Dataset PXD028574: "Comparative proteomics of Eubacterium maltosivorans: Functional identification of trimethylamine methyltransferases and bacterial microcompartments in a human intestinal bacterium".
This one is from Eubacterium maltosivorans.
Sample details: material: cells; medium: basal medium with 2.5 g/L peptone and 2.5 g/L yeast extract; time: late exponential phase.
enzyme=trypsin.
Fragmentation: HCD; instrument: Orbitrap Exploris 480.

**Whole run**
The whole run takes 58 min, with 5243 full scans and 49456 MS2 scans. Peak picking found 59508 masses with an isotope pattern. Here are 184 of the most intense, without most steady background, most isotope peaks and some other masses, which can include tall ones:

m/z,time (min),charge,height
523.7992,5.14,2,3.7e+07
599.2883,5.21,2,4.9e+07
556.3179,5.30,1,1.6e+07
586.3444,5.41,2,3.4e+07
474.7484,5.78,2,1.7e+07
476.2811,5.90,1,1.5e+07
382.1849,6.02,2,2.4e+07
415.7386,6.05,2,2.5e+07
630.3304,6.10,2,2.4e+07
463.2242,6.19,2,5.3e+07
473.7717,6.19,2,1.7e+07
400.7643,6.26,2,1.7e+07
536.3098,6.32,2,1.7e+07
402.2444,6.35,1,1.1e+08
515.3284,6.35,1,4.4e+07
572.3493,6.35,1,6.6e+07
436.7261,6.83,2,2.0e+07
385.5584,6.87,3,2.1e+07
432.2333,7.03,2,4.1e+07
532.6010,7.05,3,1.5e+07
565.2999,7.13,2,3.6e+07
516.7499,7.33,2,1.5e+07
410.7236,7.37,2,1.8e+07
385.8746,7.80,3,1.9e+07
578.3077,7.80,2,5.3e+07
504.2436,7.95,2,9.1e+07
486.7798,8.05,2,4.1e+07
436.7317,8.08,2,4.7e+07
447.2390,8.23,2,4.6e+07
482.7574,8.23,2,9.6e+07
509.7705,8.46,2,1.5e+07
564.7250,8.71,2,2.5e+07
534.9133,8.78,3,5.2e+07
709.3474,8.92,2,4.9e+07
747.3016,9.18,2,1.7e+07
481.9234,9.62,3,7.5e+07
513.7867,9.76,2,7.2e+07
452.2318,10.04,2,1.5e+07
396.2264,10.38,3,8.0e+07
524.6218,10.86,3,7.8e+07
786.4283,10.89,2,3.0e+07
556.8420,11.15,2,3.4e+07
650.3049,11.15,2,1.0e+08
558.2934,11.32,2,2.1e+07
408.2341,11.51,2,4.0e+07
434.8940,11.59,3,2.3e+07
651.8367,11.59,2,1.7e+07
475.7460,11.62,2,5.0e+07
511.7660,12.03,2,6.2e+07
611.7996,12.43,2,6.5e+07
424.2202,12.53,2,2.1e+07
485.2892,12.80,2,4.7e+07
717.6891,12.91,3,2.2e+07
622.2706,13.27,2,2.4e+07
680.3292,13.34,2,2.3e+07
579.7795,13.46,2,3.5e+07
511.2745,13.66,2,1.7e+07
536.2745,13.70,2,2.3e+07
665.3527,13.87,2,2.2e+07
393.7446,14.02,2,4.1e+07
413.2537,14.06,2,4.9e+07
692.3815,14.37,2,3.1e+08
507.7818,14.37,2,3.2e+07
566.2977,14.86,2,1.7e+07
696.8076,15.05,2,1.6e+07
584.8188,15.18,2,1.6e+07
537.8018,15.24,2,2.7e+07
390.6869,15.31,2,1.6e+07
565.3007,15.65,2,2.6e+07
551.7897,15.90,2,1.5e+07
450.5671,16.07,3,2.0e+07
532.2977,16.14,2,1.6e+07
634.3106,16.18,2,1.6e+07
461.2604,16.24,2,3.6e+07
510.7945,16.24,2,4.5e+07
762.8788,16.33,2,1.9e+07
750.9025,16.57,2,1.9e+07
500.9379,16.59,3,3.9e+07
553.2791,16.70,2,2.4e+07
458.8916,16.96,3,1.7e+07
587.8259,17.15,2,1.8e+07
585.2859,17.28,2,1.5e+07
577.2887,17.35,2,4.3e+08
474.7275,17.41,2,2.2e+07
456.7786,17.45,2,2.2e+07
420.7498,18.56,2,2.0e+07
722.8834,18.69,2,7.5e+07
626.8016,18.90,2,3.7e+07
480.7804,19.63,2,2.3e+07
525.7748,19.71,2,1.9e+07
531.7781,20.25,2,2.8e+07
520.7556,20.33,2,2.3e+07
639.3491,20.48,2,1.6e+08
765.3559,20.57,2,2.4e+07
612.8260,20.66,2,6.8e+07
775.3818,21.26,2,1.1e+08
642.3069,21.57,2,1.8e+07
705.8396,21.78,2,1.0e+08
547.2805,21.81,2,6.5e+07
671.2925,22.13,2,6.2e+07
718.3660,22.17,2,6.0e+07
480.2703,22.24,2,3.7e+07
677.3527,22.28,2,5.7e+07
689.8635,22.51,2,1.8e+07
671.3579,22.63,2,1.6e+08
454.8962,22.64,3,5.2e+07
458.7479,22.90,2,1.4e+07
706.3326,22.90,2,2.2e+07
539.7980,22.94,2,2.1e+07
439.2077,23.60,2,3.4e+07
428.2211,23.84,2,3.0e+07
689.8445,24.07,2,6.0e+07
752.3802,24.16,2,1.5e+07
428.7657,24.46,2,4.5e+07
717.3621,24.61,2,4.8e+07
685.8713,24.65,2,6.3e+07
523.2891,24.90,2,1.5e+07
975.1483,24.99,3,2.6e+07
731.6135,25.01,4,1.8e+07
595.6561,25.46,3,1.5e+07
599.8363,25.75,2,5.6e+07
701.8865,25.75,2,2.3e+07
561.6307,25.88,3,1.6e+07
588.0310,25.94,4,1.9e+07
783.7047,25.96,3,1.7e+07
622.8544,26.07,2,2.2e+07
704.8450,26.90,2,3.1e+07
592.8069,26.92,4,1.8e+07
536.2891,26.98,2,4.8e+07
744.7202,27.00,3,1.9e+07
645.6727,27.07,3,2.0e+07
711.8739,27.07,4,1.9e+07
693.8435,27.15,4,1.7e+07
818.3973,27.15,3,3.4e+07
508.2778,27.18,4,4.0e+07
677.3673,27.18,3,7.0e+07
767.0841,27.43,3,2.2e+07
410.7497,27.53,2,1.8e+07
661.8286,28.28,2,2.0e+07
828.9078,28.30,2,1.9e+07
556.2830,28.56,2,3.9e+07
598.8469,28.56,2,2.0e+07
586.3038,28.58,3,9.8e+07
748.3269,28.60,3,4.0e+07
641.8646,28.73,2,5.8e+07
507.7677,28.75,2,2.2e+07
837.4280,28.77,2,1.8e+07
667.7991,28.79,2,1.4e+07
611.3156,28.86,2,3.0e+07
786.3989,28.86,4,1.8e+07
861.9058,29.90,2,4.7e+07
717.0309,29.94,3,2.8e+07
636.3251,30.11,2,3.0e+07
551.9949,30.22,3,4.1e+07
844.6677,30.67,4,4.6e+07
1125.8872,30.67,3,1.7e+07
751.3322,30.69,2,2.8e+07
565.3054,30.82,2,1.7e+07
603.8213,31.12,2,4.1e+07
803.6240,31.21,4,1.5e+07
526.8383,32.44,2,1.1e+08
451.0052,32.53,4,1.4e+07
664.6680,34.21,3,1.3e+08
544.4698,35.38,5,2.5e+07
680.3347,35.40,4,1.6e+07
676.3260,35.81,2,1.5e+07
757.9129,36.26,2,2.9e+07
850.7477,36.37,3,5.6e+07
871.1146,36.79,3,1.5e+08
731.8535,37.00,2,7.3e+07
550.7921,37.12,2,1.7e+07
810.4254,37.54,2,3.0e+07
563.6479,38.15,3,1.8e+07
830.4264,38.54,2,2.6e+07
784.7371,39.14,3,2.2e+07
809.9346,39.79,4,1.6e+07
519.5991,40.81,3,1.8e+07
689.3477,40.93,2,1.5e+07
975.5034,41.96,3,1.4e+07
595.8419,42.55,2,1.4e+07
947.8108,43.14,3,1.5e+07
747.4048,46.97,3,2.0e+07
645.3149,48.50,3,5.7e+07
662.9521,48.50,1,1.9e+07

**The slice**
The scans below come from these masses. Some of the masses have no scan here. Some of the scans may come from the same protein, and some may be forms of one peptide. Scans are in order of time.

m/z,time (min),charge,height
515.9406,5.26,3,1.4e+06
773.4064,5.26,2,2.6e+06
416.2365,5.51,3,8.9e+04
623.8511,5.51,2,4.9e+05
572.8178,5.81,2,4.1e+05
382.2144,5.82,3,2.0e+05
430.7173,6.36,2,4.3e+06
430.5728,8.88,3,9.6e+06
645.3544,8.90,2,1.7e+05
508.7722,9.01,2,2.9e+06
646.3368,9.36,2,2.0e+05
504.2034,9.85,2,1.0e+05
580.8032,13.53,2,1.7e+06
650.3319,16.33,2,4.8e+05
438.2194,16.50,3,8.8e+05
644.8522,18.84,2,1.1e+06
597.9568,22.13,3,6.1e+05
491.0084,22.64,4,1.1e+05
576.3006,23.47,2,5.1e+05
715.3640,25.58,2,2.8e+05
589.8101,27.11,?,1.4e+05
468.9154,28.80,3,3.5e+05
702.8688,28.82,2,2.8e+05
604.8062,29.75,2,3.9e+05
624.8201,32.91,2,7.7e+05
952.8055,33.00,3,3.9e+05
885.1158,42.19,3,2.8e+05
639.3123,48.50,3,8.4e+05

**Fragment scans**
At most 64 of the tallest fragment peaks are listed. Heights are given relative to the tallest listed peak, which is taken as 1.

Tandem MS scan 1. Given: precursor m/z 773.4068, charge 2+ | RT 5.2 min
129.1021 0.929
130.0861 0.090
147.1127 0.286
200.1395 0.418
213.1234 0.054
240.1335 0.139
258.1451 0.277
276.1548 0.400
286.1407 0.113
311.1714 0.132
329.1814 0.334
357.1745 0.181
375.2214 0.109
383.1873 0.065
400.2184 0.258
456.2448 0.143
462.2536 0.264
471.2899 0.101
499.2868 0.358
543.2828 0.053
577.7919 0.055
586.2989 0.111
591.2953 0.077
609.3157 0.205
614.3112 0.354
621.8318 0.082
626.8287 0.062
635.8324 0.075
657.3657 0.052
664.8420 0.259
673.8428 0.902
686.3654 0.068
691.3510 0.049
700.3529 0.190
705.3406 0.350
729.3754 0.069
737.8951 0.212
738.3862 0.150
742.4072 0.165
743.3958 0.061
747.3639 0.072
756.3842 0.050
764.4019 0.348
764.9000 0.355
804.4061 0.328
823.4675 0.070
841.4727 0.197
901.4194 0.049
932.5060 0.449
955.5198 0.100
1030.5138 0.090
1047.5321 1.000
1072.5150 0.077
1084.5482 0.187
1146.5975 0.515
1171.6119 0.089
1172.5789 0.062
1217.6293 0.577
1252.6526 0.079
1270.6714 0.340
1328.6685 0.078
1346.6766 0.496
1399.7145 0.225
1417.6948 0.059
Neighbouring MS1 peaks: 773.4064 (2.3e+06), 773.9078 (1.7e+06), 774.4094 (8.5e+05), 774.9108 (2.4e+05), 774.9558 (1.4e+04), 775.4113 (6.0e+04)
Fragment assignments: y1 +K 147.1127, y2 +E 276.1548, y3 +V 375.2214, y4 +S 462.2536, y5 +E 591.2953, y6 +N 705.3406, y7 +V 804.4061, y8 +K 932.5060, y9 +D 1047.5321, y10 +V 1146.5975, y11 +A 1217.6293, y11++ 609.3157, y12 +E 1346.6766, y12++ 673.8428, y13++ +K 737.8951, b2 +AK 200.1395, b3 +E 329.1814, b4 +A 400.2184, b5 +V 499.2868, b6 +D 614.3112, b7 +K 742.4072, b8 +V 841.4727, b9 +N 955.5198, b10 +E 1084.5482, b11 +S 1171.6119, b11++ 586.2989, b12 +V 1270.6714, b12++ 635.8324, b13 +E 1399.7145, b13++ 700.3529, y1-H2O 129.1021, y1-NH3 130.0861, y2-H2O 258.1451, y9-NH3 1030.5138, y12-H2O 1328.6685, y12-H2O++ 664.8420, y13-NH3++ 729.3754, b3-H2O 311.1714, b4-NH3 383.1873, b8-H2O 823.4675, b11-NH3++ 577.7919, b12-H2O 1252.6526, b12-H2O++ 626.8287, b13-H2O++ 691.3510, a5 471.2899, precursor-H2O++ 764.4019, precursor-NH3++ 764.9000, int(AVD) 286.1407
Proposed sequence: AKEAVDKVNESVEK (prob. 99%)

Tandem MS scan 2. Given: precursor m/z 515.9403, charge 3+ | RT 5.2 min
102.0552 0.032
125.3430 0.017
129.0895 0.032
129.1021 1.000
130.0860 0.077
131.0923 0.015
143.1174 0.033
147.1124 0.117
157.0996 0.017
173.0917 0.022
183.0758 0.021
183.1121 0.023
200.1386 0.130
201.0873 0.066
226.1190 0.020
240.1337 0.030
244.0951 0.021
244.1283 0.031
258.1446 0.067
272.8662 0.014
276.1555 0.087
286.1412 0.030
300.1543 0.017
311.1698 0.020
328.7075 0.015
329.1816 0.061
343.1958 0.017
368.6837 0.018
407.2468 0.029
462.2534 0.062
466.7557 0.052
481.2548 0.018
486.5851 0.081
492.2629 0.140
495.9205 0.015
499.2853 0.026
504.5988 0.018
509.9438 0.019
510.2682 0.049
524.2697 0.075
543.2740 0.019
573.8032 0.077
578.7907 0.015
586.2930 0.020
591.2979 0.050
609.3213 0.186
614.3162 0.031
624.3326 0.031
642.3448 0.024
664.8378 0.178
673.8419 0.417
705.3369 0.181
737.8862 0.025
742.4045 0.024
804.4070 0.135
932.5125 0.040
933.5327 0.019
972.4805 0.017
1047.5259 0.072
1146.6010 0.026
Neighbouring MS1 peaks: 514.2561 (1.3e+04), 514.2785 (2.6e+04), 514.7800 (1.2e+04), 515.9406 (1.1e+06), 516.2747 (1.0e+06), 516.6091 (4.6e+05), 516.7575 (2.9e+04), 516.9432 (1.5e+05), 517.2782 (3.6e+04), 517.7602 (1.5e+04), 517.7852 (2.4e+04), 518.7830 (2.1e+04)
The same neutral mass as scan 1, in a different charge state and at about the same time. Shared peaks include scan 1's y6, y7, y8, y9, y10, y11++, y12++ and y13++.
Fragment assignments: y1 +K 147.1124, y2 +E 276.1555, y4 +SV 462.2534, y5 +E 591.2979, y6 +N 705.3369, y7 +V 804.4070, y8 +K 932.5125, y8++ 466.7557, y9 +D 1047.5259, y9++ 524.2697, y10 +V 1146.6010, y10++ 573.8032, y11++ +A 609.3213, y12++ +E 673.8419, y13++ +K 737.8862, y13+++ 492.2629, b2 +AK 200.1386, b3 +E 329.1816, b5 +AV 499.2853, b6 +D 614.3162, b7 +K 742.4045, b11++ 586.2930, y1-H2O 129.1021, y1-NH3 130.0860, y2-H2O 258.1446, y12-H2O++ 664.8378, b2-NH3 183.1121, b3-H2O 311.1698, precursor-H2O+++ 509.9438, precursor-NH3+++ 510.2682, int(EA-CO) 173.0917, int(EA-H2O) 183.0758, int(EA) 201.0873, int(DK) 244.1283, int(AVD) 286.1412, int(EAV) 300.1543, int(VDK) 343.1958, immonium E 102.0552
Proposed sequence: AKEAVDKVNESVEK (prob. 99%)

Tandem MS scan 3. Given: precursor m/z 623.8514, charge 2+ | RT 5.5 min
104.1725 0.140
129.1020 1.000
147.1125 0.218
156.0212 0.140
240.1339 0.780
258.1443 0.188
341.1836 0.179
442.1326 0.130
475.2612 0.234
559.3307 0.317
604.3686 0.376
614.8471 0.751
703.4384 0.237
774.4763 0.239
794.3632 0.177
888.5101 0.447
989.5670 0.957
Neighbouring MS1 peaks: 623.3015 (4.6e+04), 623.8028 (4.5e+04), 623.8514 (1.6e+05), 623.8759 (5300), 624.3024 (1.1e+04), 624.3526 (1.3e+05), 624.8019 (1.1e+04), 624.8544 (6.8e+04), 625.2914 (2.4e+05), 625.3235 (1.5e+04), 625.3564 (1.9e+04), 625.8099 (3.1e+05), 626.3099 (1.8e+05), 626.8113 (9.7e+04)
Fragment assignments: y1 +K 147.1125, y5 604.3686, y6 +V 703.4384, y7 +A 774.4763, y8 +N 888.5101, y9 +T 989.5670, y10++ +K 559.3307, b2 +EK 258.1443, y1-H2O 129.1020, b2-H2O 240.1339, b3-H2O 341.1836, precursor-H2O++ 614.8471
Proposed sequence: EKTNAVTDKLK (prob. 99%)

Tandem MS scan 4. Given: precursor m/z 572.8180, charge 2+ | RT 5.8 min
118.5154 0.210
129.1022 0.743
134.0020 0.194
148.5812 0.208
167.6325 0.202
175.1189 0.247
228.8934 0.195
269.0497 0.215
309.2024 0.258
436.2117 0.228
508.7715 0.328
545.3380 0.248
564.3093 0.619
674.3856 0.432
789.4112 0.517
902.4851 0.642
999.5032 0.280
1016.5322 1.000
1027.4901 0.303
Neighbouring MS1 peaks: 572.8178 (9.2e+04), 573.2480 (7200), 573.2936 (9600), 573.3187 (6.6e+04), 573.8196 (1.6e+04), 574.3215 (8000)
Fragment assignments: y1 +R 175.1189, y4 +LKE 545.3380, y5 +E 674.3856, y6 +D 789.4112, y7 +L 902.4851, y8 +N 1016.5322, y8++ 508.7715, y8-NH3 999.5032, precursor-NH3++ 564.3093
Proposed sequence: KNLDELKER (prob. 99%)

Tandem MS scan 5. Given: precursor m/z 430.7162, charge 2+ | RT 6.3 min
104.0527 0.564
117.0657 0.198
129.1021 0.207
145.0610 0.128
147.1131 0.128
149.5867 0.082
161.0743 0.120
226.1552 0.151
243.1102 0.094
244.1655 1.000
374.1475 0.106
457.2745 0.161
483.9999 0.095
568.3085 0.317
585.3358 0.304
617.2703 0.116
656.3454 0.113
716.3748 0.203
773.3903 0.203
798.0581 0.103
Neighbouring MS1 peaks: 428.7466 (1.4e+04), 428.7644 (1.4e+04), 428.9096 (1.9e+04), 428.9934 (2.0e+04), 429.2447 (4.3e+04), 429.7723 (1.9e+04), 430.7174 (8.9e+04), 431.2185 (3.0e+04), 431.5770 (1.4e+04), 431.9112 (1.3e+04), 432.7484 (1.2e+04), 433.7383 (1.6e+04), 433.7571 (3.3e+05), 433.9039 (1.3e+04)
Fragment assignments: y1 +K 147.1131, y2 +P 244.1655, y4 +NV 457.2745, y5 +Q 585.3358, y6 +M 716.3748, y7 +G 773.3903, b2 +SG 145.0610, b6 617.2703, y1-H2O 129.1021, y2-H2O 226.1552, y5-NH3 568.3085, a2 117.0657, int(QN) 243.1102, int(MQN) 374.1475, immonium M 104.0527
Proposed sequence: SGMQNVPK (prob. 99%)

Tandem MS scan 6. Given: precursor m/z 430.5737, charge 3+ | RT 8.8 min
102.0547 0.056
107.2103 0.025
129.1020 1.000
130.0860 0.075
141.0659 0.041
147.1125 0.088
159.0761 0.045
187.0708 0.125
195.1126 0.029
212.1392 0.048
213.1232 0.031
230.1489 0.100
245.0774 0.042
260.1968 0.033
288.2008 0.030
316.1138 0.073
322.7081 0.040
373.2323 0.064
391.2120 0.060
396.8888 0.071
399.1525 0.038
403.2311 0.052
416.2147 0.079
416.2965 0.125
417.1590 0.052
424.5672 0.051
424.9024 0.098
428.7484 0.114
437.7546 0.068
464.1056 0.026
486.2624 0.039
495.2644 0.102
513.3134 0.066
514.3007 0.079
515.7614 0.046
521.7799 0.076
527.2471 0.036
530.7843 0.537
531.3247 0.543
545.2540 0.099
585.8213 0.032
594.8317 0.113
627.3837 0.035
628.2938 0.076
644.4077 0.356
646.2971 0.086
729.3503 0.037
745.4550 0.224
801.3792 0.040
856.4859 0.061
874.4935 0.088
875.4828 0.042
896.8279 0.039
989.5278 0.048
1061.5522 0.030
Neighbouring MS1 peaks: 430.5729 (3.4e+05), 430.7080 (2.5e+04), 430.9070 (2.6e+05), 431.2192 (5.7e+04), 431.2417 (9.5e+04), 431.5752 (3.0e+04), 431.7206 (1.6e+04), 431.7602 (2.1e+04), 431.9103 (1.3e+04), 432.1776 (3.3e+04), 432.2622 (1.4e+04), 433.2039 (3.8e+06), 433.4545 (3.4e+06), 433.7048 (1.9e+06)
Fragment assignments: y1 +K 147.1125, y2 +L 260.1968, y3 +R 416.2965, y4 +D 531.3247, y5 +I 644.4077, y5++ 322.7081, y6 +T 745.4550, y6++ 373.2323, y7 +E 874.4935, y7++ 437.7546, y8 +D 989.5278, y8++ 495.2644, y9++ +A 530.7843, y10++ +K 594.8317, y10+++ 396.8888, b2 +TK 230.1489, b4 +AD 416.2147, b5 +E 545.2540, b6 +T 646.2971, b9++ +IDR 515.7614, y1-H2O 129.1020, y1-NH3 130.0860, y4-H2O 513.3134, y4-NH3 514.3007, y5-NH3 627.3837, y7-H2O 856.4859, y7-H2O++ 428.7484, y8-H2O++ 486.2624, y9-H2O++ 521.7799, y10-H2O++ 585.8213, b2-H2O 212.1392, b2-NH3 213.1232, b5-H2O 527.2471, b6-H2O 628.2938, precursor-H2O+++ 424.5672, precursor-NH3+++ 424.9024, int(AD-CO) 159.0761, int(AD) 187.0708, int(DE) 245.0774, int(ADE) 316.1138, int(ADET) 417.1590, immonium E 102.0547
Proposed sequence: TKADETIDRLK (prob. 99%)

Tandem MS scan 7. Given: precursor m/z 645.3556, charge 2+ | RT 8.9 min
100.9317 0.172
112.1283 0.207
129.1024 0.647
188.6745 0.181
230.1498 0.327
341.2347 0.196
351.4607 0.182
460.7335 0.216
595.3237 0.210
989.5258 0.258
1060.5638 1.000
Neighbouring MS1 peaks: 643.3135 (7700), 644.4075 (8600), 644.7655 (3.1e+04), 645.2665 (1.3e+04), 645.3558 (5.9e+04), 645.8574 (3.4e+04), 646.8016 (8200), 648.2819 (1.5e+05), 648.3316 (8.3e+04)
Fragment assignments: y8 989.5258, y9 +A 1060.5638, b2 +TK 230.1498, y1-H2O 129.1024
Proposed sequence: TKADETIDRLK (prob. 60%)

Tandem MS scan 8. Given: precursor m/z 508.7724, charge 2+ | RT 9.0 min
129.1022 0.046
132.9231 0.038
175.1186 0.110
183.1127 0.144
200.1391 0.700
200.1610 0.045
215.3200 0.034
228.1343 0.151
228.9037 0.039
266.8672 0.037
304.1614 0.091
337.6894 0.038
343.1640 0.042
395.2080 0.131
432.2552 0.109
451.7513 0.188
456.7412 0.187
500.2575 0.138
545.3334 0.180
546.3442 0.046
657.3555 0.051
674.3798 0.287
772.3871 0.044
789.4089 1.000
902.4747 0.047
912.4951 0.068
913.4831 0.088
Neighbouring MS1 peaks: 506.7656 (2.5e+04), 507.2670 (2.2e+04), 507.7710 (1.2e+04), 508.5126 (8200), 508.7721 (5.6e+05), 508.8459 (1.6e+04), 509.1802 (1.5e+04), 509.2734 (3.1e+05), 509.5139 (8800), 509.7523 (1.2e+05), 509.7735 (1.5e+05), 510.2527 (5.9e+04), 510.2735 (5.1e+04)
Compared with scan 4, this peptide measures about 128.09 Da lighter. Recurring here: scan 4's y1, y4, y5 and y6.
Fragment assignments: y1 +R 175.1186, y2 +E 304.1614, y3 +K 432.2552, y4 +L 545.3334, y5 +E 674.3798, y5++ 337.6894, y6 +D 789.4089, y6++ 395.2080, y7++ +L 451.7513, b2 +NL 228.1343, b3 +D 343.1640, y5-NH3 657.3555, y6-NH3 772.3871, a2 200.1391, precursor-NH3++ 500.2575
Proposed sequence: NLDELKER (prob. 99%)

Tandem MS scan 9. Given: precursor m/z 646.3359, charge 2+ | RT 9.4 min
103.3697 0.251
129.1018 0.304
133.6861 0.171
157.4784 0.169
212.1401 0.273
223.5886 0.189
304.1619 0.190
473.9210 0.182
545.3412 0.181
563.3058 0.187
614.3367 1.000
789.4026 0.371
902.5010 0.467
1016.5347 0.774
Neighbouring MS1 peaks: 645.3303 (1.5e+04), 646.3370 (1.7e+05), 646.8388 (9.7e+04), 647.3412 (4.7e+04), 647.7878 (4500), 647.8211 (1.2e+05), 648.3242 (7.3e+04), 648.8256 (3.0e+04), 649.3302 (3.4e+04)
Compared with scan 4, this peptide measures about 147.04 Da heavier. The peaks in common include that scan's y4, y6, y7 and y8.
Fragment assignments: y2 +ER 304.1619, y4 +LK 545.3412, y6 +DE 789.4026, y7 +L 902.5010, y8 +N 1016.5347, b2-CH4SO 212.1401, precursor-CH4SO++ 614.3367
Proposed sequence: M[Oxidation]KNLDELKER (prob. 99%)

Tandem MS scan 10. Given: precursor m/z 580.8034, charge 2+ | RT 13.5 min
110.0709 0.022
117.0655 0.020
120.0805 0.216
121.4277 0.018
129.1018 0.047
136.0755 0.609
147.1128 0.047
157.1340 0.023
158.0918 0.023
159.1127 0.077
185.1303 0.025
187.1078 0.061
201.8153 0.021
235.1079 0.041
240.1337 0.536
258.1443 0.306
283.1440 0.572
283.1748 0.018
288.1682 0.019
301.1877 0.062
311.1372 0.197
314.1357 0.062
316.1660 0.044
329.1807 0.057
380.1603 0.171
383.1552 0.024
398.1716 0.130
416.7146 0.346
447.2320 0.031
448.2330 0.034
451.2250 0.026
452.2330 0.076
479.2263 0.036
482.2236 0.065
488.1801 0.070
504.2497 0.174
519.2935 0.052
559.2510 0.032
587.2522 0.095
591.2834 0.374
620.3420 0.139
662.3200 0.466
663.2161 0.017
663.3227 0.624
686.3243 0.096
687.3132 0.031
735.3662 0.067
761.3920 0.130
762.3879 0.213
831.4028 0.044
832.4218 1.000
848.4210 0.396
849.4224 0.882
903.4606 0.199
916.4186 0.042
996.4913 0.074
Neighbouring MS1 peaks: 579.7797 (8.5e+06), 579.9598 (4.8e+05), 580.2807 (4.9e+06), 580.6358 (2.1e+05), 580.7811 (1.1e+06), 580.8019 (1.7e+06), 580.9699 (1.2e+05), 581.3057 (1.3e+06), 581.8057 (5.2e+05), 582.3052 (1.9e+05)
Fragment assignments: y1 +K 147.1128, y4 +C[Propionamide]VV 519.2935, y5 +T 620.3420, y6 +D 735.3662, y7 +P 832.4218, y7++ 416.7146, y8 +A 903.4606, y8++ 452.2330, b3 +GSL 258.1443, b4 +A 329.1807, y1-H2O 129.1018, b3-H2O 240.1337, a2 117.0655, a4 301.1877, int(PDT) 314.1357, int(PDTC[Propionamide]) 488.1801, int(PDTC[Propionamide]V) 587.2522
Proposed sequence: GSLAPDTC[Propionamide]VVK (prob. 70%)

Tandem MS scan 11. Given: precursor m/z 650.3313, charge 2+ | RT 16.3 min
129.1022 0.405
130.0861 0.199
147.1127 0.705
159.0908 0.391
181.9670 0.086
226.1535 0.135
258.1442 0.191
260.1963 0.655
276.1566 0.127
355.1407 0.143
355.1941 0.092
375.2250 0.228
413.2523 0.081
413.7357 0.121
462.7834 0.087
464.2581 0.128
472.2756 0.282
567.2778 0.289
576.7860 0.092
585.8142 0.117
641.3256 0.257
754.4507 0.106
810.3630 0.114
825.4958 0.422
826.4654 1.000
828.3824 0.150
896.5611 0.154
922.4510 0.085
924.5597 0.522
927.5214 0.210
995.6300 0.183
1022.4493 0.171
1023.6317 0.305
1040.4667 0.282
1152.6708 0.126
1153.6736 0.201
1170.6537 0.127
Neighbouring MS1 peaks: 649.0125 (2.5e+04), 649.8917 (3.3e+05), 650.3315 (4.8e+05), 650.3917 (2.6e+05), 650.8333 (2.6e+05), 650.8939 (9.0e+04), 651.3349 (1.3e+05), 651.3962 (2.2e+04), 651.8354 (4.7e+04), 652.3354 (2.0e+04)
Fragment assignments: y1 +K 147.1127, y2 +I 260.1963, y3 +D 375.2250, y4 +P 472.2756, y7 +PKE 826.4654, y7++ 413.7357, y8 +T 927.5214, y8++ 464.2581, y10++ +GW 585.8142, b7 828.3824, b9 +PD 1040.4667, y1-H2O 129.1022, y1-NH3 130.0861, b3-H2O 355.1407, b9-H2O 1022.4493, precursor-H2O++ 641.3256, int(PK) 226.1535, int(KE) 258.1442, int(PKE) 355.1941, int(PKEPD) 567.2778, immonium W 159.0908
Proposed sequence: EGWTPKEPDIK (prob. 99%)

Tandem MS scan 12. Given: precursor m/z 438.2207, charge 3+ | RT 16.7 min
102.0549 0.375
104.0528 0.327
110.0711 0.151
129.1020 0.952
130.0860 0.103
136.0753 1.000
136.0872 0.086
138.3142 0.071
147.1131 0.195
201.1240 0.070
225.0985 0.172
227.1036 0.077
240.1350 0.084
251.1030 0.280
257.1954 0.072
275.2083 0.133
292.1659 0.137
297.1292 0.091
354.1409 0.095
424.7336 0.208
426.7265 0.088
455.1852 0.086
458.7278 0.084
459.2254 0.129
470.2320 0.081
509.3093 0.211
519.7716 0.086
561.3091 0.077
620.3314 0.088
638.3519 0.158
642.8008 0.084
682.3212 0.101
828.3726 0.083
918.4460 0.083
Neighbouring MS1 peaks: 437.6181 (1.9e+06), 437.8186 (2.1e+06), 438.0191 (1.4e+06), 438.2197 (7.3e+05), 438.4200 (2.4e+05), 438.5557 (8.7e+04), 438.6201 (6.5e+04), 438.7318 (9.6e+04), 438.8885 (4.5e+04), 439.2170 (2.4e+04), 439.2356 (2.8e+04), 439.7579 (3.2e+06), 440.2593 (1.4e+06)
Fragment assignments: no assignments
Proposed sequence: unknown

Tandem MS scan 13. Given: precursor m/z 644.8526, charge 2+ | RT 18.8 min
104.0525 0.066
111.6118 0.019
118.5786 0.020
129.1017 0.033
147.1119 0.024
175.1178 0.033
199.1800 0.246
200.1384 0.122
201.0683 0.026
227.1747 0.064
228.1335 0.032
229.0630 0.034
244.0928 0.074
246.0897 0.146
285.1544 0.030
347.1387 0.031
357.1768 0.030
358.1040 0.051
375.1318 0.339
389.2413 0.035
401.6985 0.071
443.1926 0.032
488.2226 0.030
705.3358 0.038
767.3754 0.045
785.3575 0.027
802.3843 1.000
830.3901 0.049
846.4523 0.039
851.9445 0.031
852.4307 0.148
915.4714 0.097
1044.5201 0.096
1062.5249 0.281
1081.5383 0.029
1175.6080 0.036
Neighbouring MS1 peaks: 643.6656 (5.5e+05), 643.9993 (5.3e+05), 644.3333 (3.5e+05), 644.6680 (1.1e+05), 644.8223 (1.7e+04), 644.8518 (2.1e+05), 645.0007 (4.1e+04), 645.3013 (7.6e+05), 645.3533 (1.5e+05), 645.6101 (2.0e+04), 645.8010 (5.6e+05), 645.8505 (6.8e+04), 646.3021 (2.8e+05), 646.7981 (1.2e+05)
Fragment assignments: y1 +K 147.1119, y3 +LE 389.2413, y7 846.4523, y9 +SE 1062.5249, y10 +I 1175.6080, b2 +II 227.1747, y1-H2O 129.1017, y9-H2O 1044.5201, a2 199.1800
Proposed sequence: IISENETLLEK (prob. 99%)

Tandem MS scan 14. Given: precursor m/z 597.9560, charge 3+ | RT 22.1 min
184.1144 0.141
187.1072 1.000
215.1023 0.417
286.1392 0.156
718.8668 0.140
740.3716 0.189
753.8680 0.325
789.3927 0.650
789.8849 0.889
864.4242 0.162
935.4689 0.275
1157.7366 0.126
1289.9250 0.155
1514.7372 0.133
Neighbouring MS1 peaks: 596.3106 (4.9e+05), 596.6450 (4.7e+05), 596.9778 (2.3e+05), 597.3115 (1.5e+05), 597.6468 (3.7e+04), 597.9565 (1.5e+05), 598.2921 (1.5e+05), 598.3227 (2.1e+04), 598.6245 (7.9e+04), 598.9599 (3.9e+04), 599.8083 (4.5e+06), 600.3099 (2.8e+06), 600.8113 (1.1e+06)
Fragment assignments: y8 864.4242, y9 +A 935.4689, y15++ 753.8680, y16++ +A 789.3927, b2 +DV 215.1023, b3 +A 286.1392, a2 187.1072
Proposed sequence: DVAADAADKASDTIDSVK (prob. 60%)

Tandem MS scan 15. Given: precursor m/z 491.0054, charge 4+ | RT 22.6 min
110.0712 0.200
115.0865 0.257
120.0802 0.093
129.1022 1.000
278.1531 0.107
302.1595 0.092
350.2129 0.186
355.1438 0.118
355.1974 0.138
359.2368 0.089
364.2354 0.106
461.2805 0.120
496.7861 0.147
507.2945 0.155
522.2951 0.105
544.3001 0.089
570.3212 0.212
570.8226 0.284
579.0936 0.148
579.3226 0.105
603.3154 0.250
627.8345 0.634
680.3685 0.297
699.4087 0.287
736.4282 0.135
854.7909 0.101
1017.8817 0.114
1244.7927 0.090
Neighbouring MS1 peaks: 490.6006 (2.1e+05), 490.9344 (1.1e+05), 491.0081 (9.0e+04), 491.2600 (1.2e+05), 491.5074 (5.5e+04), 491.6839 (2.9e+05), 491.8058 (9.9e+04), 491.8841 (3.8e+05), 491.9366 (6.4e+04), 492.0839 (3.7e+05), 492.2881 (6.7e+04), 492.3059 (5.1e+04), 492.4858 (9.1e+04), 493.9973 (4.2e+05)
Fragment assignments: y3 +LAR 359.2368, y4 +Y 522.2951, y5 +G 579.3226, y6 +T 680.3685, y8++ +IK 461.2805, b3-H2O 355.1438
Proposed sequence: EGWTPKEPDIKTGYLAR (prob. 90%)

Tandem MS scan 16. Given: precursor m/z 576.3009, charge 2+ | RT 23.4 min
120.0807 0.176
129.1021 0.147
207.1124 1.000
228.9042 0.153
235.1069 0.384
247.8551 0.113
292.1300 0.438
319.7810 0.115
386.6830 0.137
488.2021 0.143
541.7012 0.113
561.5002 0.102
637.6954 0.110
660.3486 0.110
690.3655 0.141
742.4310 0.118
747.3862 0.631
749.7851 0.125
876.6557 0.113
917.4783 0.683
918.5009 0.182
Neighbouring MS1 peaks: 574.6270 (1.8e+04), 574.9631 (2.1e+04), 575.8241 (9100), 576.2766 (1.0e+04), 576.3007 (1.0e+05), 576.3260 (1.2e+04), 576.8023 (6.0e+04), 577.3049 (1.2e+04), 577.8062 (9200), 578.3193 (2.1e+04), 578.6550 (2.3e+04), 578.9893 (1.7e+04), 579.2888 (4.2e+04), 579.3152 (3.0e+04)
Fragment assignments: y6 690.3655, y7 +G 747.3862, b2 +SF 235.1069, b3 +G 292.1300, y1-H2O 129.1021, a2 207.1124, immonium F 120.0807
Proposed sequence: SFGLGSDEVIK (prob. 90%)

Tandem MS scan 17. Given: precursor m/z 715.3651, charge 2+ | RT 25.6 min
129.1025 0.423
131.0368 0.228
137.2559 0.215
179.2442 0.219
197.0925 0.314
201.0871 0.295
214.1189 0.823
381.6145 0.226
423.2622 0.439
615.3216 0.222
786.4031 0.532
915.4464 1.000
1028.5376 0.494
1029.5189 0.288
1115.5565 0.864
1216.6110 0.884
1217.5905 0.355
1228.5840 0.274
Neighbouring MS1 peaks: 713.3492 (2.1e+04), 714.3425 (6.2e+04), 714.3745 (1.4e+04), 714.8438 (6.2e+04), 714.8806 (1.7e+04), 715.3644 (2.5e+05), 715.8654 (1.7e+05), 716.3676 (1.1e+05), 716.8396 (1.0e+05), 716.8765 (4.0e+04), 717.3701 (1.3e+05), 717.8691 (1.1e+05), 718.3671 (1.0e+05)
Fragment assignments: y3 +YIK 423.2622, y6 +AYE 786.4031, y7 +E 915.4464, y8 +I 1028.5376, y9 +S 1115.5565, y10 +T 1216.6110, b2 +VN 214.1189, y1-H2O 129.1025, b2-NH3 197.0925, int(EA) 201.0871
Proposed sequence: VNTSIEAYEYIK (prob. 99%)

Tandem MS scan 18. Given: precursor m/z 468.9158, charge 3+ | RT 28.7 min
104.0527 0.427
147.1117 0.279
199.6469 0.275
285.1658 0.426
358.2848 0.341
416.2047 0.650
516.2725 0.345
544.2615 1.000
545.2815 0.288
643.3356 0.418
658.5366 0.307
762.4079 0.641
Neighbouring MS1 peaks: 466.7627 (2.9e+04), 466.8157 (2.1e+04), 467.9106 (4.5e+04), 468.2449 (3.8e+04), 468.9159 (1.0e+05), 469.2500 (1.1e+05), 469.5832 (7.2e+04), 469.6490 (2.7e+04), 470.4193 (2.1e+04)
Fragment assignments: y1 +K 147.1117, y6 762.4079, b3 +RAG 285.1658, b4 +M 416.2047, b5 +Q 544.2615, b6 +V 643.3356, immonium M 104.0527
Proposed sequence: RAGMQVMELLEK (prob. 90%)

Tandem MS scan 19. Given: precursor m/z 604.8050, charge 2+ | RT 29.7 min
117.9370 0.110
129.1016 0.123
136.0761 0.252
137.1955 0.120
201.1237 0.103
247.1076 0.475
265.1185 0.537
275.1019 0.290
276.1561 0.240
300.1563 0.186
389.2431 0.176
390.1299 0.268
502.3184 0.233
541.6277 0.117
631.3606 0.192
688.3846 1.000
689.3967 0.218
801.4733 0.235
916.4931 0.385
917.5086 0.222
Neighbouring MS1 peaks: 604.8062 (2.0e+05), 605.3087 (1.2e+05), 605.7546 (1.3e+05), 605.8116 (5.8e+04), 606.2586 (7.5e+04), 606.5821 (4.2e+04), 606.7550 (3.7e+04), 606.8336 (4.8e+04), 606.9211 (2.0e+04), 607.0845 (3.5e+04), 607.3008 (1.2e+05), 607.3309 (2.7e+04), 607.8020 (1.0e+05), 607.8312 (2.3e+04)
Fragment assignments: y2 +EK 276.1561, y3 +L 389.2431, y4 +I 502.3184, y5 +E 631.3606, y6 +G 688.3846, y7 +L 801.4733, y8 +D 916.4931, y1-H2O 129.1016, b2-H2O 275.1019, b3-H2O 390.1299, a2 265.1185, int(LGE) 300.1563, immonium Y 136.0761
Proposed sequence: EYDLGEILEK (prob. 99%)

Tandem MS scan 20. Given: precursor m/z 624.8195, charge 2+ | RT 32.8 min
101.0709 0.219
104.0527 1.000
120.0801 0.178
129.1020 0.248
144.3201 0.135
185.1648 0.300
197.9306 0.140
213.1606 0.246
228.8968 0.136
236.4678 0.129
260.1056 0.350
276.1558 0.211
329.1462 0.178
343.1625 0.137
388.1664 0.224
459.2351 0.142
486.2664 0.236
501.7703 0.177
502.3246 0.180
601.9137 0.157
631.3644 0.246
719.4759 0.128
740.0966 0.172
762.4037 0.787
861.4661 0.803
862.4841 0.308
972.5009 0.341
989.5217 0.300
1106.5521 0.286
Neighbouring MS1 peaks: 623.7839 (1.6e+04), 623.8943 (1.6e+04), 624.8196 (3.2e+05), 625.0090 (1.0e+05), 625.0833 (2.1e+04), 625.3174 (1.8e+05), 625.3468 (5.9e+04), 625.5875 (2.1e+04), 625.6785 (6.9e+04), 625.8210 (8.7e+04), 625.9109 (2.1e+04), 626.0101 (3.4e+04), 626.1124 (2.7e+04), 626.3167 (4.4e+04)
Against scan 18, this peptide measures about 156.10 Da lighter. The peaks in common include scan 18's y6. Shifted by that mass: that scan's b4 to 260.1056 (b3 here), b5 to 388.1664 (b4 here).
Fragment assignments: y2 +EK 276.1558, y4 +LL 502.3246, y5 +E 631.3644, y6 +M 762.4037, y7 +V 861.4661, y8 +Q 989.5217, b3 +AGM 260.1056, b4 +Q 388.1664, y1-H2O 129.1020, y8-NH3 972.5009, y8-H2O++ 486.2664, a2 101.0709, immonium M 104.0527
Proposed sequence: AGMQVMELLEK (prob. 99%)

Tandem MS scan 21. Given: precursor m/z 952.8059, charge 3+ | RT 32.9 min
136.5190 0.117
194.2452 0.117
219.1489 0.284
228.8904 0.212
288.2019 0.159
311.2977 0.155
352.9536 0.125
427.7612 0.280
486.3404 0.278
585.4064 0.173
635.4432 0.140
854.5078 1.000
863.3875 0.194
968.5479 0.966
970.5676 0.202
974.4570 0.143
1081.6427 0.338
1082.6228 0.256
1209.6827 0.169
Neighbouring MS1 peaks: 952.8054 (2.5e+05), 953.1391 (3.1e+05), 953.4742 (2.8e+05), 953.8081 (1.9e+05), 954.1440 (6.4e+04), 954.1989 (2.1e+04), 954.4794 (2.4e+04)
Fragment assignments: y2 +IR 288.2019, y4 +VV 486.3404, y5 +V 585.4064, y8 +PGD 854.5078, y8++ 427.7612, y9 +N 968.5479, y10 +I 1081.6427, y11 +Q 1209.6827, b8 863.3875, a2 219.1489
Proposed sequence: VFESEEAAQEAINNDQINPGDVVVIR (prob. 90%)

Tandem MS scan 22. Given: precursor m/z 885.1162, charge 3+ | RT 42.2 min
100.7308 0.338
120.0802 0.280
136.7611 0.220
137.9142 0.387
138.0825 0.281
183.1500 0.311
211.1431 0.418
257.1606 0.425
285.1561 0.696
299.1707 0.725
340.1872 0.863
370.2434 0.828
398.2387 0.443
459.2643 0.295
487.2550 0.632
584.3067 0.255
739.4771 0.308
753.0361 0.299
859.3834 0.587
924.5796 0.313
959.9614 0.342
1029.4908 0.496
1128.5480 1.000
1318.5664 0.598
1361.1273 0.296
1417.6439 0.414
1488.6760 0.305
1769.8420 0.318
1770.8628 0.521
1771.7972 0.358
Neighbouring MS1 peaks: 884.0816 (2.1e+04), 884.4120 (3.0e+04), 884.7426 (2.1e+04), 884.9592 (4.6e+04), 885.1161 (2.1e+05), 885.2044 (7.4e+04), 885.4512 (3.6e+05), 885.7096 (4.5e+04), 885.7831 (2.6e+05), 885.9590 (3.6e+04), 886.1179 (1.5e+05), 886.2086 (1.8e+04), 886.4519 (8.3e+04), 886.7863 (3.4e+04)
Fragment assignments: y8 859.3834, y10 +GI 1029.4908, y12 +C[Propionamide]D 1318.5664, y13 +V 1417.6439, y14 +A 1488.6760, y17 +PAI 1769.8420, y21++ 1128.5480, b4 299.1707, b5 +V 398.2387, a5 370.2434, int(AGGV) 285.1561, int(PLE) 340.1872, int(PLEF) 487.2550, int(PLEFP) 584.3067, immonium F 120.0802
Proposed sequence: LAGGVPLEFPAIAVC[Propionamide]DGIAMGHQGMK (prob. 40%)

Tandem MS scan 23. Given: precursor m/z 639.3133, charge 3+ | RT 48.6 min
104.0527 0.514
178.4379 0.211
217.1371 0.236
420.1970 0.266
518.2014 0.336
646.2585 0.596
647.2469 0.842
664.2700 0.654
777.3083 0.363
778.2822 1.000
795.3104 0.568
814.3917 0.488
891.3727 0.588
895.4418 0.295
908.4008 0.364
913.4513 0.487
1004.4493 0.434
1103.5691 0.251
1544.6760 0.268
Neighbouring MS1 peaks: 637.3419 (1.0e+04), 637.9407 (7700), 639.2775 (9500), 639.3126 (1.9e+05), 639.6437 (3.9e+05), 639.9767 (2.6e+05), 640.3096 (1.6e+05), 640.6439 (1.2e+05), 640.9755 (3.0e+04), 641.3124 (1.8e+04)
Fragment assignments: no assignments
Proposed sequence: not identified

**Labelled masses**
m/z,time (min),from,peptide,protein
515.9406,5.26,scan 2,AKEAVDKVNESVEK,YtxH domain-containing protein (A0A4P9C3B5)
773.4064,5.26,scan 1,AKEAVDKVNESVEK,YtxH domain-containing protein (A0A4P9C3B5)
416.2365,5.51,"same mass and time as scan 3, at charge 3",EKTNAVTDKLK,YtxH domain-containing protein (A0A4P9C3B5)
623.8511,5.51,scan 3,EKTNAVTDKLK,YtxH domain-containing protein (A0A4P9C3B5)
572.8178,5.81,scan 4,KNLDELKER,YtxH domain-containing protein (A0A4P9C3B5)
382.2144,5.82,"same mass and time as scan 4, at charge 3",KNLDELKER,YtxH domain-containing protein (A0A4P9C3B5)
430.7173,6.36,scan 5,SGMQNVPK,ilvD
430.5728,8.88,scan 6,TKADETIDRLK,YtxH domain-containing protein (A0A4P9C3B5)
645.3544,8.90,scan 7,TKADETIDRLK (uncertain),"YtxH domain-containing protein (A0A4P9C3B5), if the peptide is right"
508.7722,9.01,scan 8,NLDELKER,YtxH domain-containing protein (A0A4P9C3B5)
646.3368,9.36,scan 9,M[Oxidation]KNLDELKER,YtxH domain-containing protein (A0A4P9C3B5)
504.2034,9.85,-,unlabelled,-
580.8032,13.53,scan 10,GSLAPDTC[Propionamide]VVK (uncertain),"ilvD, if the peptide is right"
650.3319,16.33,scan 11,EGWTPKEPDIK,ilvD
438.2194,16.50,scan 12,unlabelled,-
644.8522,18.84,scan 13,IISENETLLEK,ATPase (A0A4V1GLQ5)
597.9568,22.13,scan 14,DVAADAADKASDTIDSVK (uncertain),"YtxH domain-containing protein (A0A4P9CBE9), if the peptide is right"
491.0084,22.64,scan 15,EGWTPKEPDIKTGYLAR,ilvD
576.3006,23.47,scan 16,SFGLGSDEVIK,sn-glycerol-1-phosphate dehydrogenase (A0A4P9C3M4)
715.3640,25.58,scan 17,VNTSIEAYEYIK,ATPase (A0A4V1GLQ5)
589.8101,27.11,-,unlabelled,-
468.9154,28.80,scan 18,RAGMQVMELLEK,ilvD
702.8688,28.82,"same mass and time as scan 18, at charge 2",RAGMQVMELLEK,ilvD
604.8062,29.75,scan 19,EYDLGEILEK,ATPase (A0A4V1GLQ5)
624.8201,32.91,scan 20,AGMQVMELLEK,ilvD
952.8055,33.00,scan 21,VFESEEAAQEAINNDQINPGDVVVIR,ilvD
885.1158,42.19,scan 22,LAGGVPLEFPAIAVC[Propionamide]DGIAMGHQGMK (only a guess),"ilvD, if the peptide is right"
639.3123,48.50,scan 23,unlabelled,-

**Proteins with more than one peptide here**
- Scans 1, 2, 3, 4, 6, 8 and 9: 6 peptides of YtxH domain-containing protein (CPZ25_000155, A0A4P9C3B5). These scans cover residues 1-10, 22-35, 82-92 and 104-114 of its 119 residues. Scan 7 may belong here too.
- Scans 5, 11, 15, 18, 20 and 21: 6 peptides of Dihydroxy-acid dehydratase (ilvD, A0A4P9C8D8). These scans cover residues 8-15, 230-241, 405-430 and 521-537 of its 552 residues. Scans 10 and 22 may belong here too.
- Scans 13, 17 and 19: 3 peptides of ATPase (CPZ25_004460, A0A4V1GLQ5). These scans cover residues 101-110, 135-146 and 252-262 of its 655 residues.